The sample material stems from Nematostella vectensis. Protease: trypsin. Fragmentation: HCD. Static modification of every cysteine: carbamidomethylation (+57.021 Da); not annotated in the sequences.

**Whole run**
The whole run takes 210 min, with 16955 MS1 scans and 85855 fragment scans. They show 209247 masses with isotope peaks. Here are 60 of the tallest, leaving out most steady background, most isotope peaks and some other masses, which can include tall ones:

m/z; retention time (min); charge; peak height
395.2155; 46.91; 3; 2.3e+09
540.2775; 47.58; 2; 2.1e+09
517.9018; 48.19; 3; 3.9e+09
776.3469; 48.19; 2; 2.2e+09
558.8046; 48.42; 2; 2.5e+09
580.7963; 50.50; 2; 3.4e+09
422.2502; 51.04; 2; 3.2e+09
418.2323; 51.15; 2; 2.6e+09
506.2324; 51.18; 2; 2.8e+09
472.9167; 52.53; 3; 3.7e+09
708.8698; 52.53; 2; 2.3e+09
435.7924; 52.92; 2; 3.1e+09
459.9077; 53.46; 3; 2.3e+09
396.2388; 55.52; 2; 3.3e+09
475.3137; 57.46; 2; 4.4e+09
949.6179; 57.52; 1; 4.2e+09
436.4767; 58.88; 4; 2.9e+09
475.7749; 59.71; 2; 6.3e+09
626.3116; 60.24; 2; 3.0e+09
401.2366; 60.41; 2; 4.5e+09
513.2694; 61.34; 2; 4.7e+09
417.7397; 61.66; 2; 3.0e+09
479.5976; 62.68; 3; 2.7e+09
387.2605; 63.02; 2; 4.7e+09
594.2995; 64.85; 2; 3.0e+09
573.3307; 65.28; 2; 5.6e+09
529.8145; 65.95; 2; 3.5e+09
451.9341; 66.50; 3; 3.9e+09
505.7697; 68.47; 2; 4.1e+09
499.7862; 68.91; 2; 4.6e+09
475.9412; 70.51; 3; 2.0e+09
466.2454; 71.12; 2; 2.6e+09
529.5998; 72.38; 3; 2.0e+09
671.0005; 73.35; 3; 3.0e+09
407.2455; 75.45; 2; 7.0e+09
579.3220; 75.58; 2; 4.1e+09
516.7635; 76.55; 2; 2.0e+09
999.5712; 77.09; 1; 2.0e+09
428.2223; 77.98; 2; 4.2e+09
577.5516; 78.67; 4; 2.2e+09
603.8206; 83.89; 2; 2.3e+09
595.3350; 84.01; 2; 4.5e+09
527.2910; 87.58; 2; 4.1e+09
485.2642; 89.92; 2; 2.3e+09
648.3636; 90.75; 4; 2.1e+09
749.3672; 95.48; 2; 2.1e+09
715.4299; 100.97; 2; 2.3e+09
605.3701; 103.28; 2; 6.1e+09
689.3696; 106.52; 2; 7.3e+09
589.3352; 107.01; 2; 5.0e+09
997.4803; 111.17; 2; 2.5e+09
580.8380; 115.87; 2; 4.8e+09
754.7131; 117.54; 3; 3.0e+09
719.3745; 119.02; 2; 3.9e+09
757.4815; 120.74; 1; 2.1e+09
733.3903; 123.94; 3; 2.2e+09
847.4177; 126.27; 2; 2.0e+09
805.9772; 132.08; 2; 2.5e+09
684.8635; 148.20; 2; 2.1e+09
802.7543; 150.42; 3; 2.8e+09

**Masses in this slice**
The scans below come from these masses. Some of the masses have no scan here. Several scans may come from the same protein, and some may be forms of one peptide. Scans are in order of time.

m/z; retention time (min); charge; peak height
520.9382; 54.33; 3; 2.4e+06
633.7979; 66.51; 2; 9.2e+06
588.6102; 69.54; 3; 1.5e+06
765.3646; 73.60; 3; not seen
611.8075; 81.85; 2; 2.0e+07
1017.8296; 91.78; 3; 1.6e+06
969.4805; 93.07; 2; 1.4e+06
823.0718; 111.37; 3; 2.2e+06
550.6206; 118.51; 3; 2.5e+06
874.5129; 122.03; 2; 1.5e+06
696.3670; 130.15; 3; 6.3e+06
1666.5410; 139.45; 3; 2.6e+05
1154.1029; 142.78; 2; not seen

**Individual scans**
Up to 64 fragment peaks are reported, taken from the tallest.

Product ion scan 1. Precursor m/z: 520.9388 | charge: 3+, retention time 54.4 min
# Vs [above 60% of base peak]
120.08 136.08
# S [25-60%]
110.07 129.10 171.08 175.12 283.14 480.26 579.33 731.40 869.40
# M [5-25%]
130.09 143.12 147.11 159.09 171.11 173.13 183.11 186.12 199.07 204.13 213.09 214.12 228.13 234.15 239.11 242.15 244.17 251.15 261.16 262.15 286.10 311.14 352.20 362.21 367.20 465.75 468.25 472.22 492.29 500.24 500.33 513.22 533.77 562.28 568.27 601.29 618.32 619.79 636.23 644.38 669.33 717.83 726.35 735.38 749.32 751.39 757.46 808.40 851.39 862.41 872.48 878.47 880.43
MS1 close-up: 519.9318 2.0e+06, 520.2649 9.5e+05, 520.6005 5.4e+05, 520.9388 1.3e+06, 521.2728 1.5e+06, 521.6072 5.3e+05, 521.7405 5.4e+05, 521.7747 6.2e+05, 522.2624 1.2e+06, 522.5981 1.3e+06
Likeliest peptide: THIQVLGSEQTYGK (very strong)
Interpreted peaks: 110.07 [imm(H)] | 129.10 [y1-H2O] | 130.09 [y1-NH3] | 136.08 [imm(Y)] | 147.11 [y1] | 186.12 [y2-H2O] | 204.13 [y2] | 239.11 [b2] | 352.20 [b3] | 367.20 [y3] | 468.25 [y4] | 480.26 [b4] | 579.33 [b5] | 851.39 [y8-H2O] | 869.40 [y8]

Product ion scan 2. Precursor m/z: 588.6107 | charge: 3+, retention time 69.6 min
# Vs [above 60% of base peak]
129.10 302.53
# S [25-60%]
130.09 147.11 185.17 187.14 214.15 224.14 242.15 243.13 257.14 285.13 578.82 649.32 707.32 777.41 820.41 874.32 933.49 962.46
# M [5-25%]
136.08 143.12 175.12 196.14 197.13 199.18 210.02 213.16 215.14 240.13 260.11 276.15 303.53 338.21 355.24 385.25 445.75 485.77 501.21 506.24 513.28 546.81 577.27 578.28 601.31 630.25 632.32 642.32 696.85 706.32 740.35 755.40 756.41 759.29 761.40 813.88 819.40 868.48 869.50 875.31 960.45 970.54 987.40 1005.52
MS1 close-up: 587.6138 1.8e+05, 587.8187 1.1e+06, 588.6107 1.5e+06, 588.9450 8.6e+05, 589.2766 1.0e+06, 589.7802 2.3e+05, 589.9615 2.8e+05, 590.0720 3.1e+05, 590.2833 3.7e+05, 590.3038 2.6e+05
Likeliest peptide: HFTDEEDLKMELEK (very strong)
Interpreted peaks: 129.10 [y1-H2O] | 130.09 [y1-NH3] | 147.11 [y1] | 257.14 [a2] | 276.15 [y2] | 285.13 [b2] | 445.75 [y7 2+] | 501.21 [b4] | 630.25 [b5] | 632.32 [y10 2+] | 649.32 [y5] | 740.35 [y12 2+] | 759.29 [b6] | 777.41 [y6] | 813.88 [y13 2+] | 874.32 [b7] | 987.40 [b8] | 1005.52 [y8]

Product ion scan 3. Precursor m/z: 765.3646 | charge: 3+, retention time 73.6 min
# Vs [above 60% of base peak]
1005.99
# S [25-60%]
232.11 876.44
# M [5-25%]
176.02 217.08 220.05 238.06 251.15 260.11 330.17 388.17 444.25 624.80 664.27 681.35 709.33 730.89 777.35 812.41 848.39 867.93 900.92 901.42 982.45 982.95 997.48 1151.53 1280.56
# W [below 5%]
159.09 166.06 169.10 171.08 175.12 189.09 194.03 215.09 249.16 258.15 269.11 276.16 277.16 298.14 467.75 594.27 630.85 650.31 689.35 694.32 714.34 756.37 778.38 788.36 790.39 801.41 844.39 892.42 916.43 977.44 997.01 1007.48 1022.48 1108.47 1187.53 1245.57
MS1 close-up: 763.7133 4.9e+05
Likeliest peptide: TDIYINGEHVETMTSSAPAEK picked at isotope +1 (very strong)
Interpreted peaks: 189.09 [a2] | 217.08 [b2] | 258.15 [y5 2+] | 276.16 [y2] | 330.17 [b3] | 444.25 [y4] | 689.35 [y7] | 694.32 [y13 2+] | 790.39 [y8] | 844.39 [y16 2+] | 892.42 [y17-NH3 2+] | 900.92 [y17 2+] | 901.42 [y17 2+ isotope] | 916.43 [b17-H2O 2+] | 982.45 [y18 2+] | 982.95 [y18 2+ isotope] | 1022.48 [y10] | 1151.53 [y11]

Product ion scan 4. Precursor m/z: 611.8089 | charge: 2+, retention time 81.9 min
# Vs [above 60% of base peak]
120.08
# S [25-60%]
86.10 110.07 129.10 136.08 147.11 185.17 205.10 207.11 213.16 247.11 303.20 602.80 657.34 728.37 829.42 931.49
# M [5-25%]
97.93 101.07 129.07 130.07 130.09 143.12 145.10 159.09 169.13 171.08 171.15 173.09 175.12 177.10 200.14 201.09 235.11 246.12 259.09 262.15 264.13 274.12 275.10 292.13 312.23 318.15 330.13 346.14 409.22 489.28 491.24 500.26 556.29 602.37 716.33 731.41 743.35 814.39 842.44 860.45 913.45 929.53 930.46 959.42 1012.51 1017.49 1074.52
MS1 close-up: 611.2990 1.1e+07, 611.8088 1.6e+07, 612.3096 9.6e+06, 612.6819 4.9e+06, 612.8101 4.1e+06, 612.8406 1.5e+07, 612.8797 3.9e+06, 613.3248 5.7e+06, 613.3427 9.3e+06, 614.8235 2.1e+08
Likeliest peptide: QYAEEIWGVK (very strong)
Interpreted peaks: 86.10 [imm(L/I)] | 101.07 [a1] | 129.10 [y1-H2O] | 130.09 [y1-NH3] | 136.08 [imm(Y)] | 147.11 [y1] | 159.09 [imm(W)] | 264.13 [a2] | 274.12 [b2-H2O] | 275.10 [b2-NH3] | 292.13 [b2] | 303.20 [y3] | 330.13 [int. AEE] | 346.14 [b3-NH3] | 489.28 [y4] | 602.37 [y5] | 602.80 [precursor-H2O 2+] | 716.33 [b6-H2O] | 731.41 [y6] | 842.44 [y7-H2O] | 860.45 [y7] | 931.49 [y8] | 959.42 [b8-H2O]

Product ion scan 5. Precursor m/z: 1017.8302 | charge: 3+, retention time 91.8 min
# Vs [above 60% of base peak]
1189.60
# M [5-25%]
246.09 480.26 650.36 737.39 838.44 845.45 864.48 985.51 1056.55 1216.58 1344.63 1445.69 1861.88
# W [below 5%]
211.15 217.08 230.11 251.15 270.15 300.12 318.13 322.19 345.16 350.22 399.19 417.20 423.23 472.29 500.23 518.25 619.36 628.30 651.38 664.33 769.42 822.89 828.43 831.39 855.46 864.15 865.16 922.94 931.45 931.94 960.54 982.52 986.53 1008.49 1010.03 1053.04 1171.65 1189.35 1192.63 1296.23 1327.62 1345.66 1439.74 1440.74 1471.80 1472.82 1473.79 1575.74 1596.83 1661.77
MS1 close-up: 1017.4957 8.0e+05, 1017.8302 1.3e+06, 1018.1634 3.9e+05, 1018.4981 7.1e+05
Likeliest peptide: no confident match

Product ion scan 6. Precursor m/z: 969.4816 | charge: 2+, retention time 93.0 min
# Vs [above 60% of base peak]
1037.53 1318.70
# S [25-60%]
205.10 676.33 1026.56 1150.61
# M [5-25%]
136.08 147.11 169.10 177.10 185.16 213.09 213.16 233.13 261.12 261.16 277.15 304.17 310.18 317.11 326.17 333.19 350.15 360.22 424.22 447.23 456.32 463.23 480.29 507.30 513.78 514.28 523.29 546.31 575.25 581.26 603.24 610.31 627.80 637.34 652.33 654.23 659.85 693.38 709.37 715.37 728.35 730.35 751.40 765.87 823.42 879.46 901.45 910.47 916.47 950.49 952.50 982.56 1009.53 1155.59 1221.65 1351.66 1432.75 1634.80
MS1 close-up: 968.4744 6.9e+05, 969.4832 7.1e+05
Likeliest peptide: GFVSDNPAISAQVENVYK (very strong)
Interpreted peaks: 136.08 [imm(Y)] | 147.11 [y1] | 169.10 [int. PA] | 177.10 [a2] | 205.10 [b2] | 304.17 [b3] | 310.18 [y2] | 317.11 [int. SDN] | 523.29 [y4] | 603.24 [b6-NH3] | 652.33 [y5] | 659.85 [y12 2+] | 751.40 [y6] | 765.87 [y14-NH3 2+] | 879.46 [y7] | 901.45 [b9] | 950.49 [y8] | 1037.53 [y9] | 1150.61 [y10] | 1221.65 [y11] | 1318.70 [y12] | 1432.75 [y13] | 1634.80 [y15]

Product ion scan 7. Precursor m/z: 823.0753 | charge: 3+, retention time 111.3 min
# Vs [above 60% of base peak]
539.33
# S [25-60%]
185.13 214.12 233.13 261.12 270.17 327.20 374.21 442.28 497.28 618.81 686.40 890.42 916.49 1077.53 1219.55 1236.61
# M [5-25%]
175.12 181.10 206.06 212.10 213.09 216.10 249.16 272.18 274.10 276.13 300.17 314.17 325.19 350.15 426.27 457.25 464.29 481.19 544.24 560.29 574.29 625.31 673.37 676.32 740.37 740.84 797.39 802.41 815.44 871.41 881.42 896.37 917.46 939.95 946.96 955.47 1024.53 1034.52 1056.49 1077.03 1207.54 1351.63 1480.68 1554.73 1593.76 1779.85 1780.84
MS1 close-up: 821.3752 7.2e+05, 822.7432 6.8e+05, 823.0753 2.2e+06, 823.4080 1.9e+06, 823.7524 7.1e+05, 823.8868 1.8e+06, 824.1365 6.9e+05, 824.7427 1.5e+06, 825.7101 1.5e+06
Likeliest peptide: IAEPYIWLEDPDSDETKAFVK picked at isotope +1 (very strong)
Interpreted peaks: 185.13 [b2] | 314.17 [b3] | 374.21 [int. PYI] | 464.29 [y4] | 544.24 [int. WLED] | 560.29 [int. PYIW] | 574.29 [b5] | 618.81 [y11 2+] | 673.37 [int. PYIWL] | 676.32 [y12 2+] | 740.84 [y13 2+] | 797.39 [y14 2+] | 802.41 [int. PYIWLE] | 881.42 [y15-H2O 2+] | 890.42 [y15 2+] | 946.96 [y16 2+] | 1024.53 [y9] | 1077.03 [y18 2+] | 1077.53 [y18 2+ isotope] | 1236.61 [y11] | 1351.63 [y12] | 1480.68 [y13] | 1593.76 [y14] | 1779.85 [y15]

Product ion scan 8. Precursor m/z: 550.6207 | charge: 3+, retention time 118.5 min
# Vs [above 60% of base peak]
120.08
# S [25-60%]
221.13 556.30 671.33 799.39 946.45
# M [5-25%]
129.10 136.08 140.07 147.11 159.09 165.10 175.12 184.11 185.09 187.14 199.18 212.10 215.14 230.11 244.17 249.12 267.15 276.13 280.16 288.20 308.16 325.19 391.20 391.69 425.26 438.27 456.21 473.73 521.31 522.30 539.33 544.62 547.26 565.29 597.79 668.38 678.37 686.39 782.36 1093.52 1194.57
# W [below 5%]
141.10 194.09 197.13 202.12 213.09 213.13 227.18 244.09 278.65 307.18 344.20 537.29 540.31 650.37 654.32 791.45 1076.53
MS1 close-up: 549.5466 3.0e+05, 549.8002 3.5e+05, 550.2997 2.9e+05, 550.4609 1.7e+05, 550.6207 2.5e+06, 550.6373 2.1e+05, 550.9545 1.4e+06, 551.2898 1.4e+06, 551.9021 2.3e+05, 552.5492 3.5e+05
Likeliest peptide: QTLLTFFQDMHIR (very strong)
Interpreted peaks: 120.08 [imm(F)] | 175.12 [y1] | 187.14 [int. TL-CO] | 197.13 [int. TL-H2O] | 199.18 [int. LL-CO] | 202.12 [a2] | 212.10 [b2-H2O] | 213.09 [b2-NH3] | 213.13 [y3 2+] | 215.14 [int. TL] | 221.13 [int. TF-CO] | 227.18 [int. LL] | 230.11 [b2] | 244.09 [int. QD] | 249.12 [int. TF] | 276.13 [int. FQ] | 278.65 [y4 2+] | 288.20 [y2] | 325.19 [b3-H2O] | 391.69 [y6-NH3 2+] | 425.26 [y3] | 438.27 [b4-H2O] | 473.73 [y7 2+] | 544.62 [precursor-H2O 3+] | 547.26 [y8 2+] | 556.30 [y4] | 597.79 [y9 2+] | 671.33 [y5] | 686.39 [b6-H2O] | 782.36 [y6-NH3] | 799.39 [y6] | 946.45 [y7] | 1093.52 [y8] | 1194.57 [y9]

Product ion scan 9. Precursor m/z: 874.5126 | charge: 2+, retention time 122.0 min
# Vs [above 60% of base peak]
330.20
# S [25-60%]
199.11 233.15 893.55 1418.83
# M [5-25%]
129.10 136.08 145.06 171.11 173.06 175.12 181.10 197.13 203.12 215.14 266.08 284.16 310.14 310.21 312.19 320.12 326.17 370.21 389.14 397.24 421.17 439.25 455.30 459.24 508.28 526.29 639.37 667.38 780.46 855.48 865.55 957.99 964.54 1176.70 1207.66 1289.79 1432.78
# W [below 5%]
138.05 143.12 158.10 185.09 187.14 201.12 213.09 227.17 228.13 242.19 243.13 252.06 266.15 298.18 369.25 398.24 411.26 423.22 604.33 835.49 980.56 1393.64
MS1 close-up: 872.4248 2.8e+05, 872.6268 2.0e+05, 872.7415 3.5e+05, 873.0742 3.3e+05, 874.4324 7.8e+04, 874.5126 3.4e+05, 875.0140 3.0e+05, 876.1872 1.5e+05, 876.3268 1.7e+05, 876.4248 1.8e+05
Likeliest peptide: IKNVPDILPSVIEPTL (very strong)
Interpreted peaks: 171.11 [int. PT-CO] | 181.10 [int. PT-H2O] | 185.09 [int. PS] | 197.13 [int. VP] | 199.11 [int. PT] | 213.09 [int. PD] | 215.14 [y2-H2O] | 227.17 [int. IL] | 233.15 [y2] | 242.19 [b2] | 243.13 [int. IE] | 266.15 [int. PSV-H2O] | 284.16 [int. PSV] | 298.18 [int. LPS] | 312.19 [y3-H2O] | 326.17 [int. PDI] | 330.20 [y3] | 397.24 [int. LPSV] | 411.26 [int. ILPS] | 439.25 [int. PDIL] | 455.30 [b4] | 459.24 [y4] | 526.29 [int. PSVIE] | 667.38 [b6] | 780.46 [b7] | 855.48 [y8] | 865.55 [a8] | 893.55 [b8] | 1176.70 [b11] | 1289.79 [b12] | 1418.83 [b13]

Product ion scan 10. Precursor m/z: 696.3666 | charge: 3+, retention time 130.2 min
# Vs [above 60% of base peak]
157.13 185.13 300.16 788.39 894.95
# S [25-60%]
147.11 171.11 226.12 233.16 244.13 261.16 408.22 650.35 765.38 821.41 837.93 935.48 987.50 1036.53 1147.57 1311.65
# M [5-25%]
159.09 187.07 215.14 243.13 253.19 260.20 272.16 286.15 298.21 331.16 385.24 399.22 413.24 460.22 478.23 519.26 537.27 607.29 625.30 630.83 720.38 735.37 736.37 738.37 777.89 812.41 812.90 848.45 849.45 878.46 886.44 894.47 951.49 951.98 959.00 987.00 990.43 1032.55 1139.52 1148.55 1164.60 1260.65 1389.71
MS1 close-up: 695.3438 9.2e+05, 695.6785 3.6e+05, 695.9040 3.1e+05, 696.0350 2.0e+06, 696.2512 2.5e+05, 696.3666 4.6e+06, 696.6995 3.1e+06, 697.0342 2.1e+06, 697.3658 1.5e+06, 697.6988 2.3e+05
Likeliest peptide: LGEIVWELDEVRQEMLK (very strong)
Interpreted peaks: 147.11 [y1] | 159.09 [imm(W)] | 171.11 [b2] | 260.20 [y2] | 272.16 [a3] | 300.16 [b3] | 385.24 [a4] | 399.22 [int. GEIV] | 413.24 [b4] | 630.83 [y10 2+] | 720.38 [b12 2+] | 788.39 [y12 2+] | 837.93 [y13 2+] | 894.47 [y14 2+] | 959.00 [y15 2+] | 987.50 [y16 2+] | 1032.55 [y8] | 1147.57 [y9] | 1260.65 [y10] | 1389.71 [y11]
Probably co-isolated: LAIFSDKFQTGLDLEFNK, 3+, precursor 696.03. Ions: 185.13 [b2] | 261.16 [y2] | 298.21 [b3] | 408.22 [y3] | 537.27 [y4] | 650.35 [y5] | 765.38 [y6] | 878.46 [y7] | 935.48 [y8] | 1036.53 [y9] | 1311.65 [y11]

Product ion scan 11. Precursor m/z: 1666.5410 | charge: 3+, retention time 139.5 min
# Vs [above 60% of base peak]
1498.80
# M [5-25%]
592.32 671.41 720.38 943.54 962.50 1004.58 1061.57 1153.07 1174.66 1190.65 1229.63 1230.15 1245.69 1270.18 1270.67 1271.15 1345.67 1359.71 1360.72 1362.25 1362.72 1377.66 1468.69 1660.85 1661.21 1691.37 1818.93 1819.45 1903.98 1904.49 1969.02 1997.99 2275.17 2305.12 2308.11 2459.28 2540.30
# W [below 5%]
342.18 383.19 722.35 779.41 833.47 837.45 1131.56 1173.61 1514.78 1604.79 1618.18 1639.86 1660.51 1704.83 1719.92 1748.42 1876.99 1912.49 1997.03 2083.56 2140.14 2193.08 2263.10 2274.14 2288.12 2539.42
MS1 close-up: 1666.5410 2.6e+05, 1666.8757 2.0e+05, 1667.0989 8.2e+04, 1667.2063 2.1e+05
Likeliest peptide: unassigned

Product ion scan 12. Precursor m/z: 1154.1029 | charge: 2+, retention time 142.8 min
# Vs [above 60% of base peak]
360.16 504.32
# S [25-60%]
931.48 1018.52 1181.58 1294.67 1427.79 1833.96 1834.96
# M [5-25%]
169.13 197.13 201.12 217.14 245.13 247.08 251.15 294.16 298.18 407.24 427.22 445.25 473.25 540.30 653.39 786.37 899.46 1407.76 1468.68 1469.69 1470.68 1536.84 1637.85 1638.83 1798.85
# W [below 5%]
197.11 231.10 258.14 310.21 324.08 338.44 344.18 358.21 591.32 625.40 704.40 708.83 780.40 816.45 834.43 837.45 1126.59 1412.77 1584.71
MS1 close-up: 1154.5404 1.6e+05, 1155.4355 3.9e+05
Likeliest peptide: LMDIPVTEILYSPSAGDPFLK picked at isotope +1 (very strong)
Interpreted peaks: 169.13 [int. PV-CO] | 197.13 [int. PV] | 201.12 [int. VT] | 217.14 [a2] | 231.10 [int. TE] | 245.13 [b2] | 247.08 [int. MD] | 298.18 [int. PVT] | 310.21 [int. IPV] | 344.18 [int. TEI] | 358.21 [int. PFL] | 360.16 [b3] | 427.22 [int. PVTE] | 445.25 [a4] | 473.25 [b4] | 504.32 [y4] | 540.30 [int. PVTEI] | 653.39 [int. PVTEIL] | 834.43 [y8] | 899.46 [b8] | 931.48 [y9] | 1018.52 [y10] | 1181.58 [y11] | 1294.67 [y12] | 1407.76 [y13] | 1637.85 [y15] | 1833.96 [y17] | 1834.96 [y17 isotope]

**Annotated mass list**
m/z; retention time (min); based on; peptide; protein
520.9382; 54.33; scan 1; THIQVLGSEQTYGK; Uncharacterized protein (A7RRZ1)
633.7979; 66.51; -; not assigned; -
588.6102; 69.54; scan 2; HFTDEEDLKMELEK; Casein kinase substrate phosphoprotein PP28 domain-containing protein (A7S8B5)
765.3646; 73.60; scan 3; TDIYINGEHVETMTSSAPAEK picked at isotope +1; Uncharacterized protein (A7RRZ1)
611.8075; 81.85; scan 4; QYAEEIWGVK; Alpha-1,4 glucan phosphorylase (A7T8B9)
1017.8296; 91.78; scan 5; not assigned; -
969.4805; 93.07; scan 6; GFVSDNPAISAQVENVYK; Protein OSCP1 (A7SRX4)
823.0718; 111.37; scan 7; IAEPYIWLEDPDSDETKAFVK picked at isotope +1; Prolyl endopeptidase (A7T1N8)
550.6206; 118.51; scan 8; QTLLTFFQDMHIR; Protein OSCP1 (A7SRX4)
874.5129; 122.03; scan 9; IKNVPDILPSVIEPTL; Uncharacterized protein (A7RRZ1)
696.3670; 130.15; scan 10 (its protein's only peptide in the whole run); LGEIVWELDEVRQEMLK; GST C-terminal domain-containing protein (A7SR89) (rests on one peptide)
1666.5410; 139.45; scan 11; not assigned; -
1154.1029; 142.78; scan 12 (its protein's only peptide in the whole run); LMDIPVTEILYSPSAGDPFLK picked at isotope +1; Uncharacterized protein (A7RGN8) (rests on one peptide)

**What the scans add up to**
- Scans 1, 3 and 9: 3 peptides of Uncharacterized protein (NEMVEDRAFT_v1g162091, A7RRZ1). These scans cover residues 182-195, 269-289 and 396-411 of its 411 residues.
- Scans 6 and 8: 2 peptides of Protein OSCP1 (NEMVEDRAFT_v1g129196, A7SRX4). These scans cover residues 124-141 and 160-172 of its 326 residues.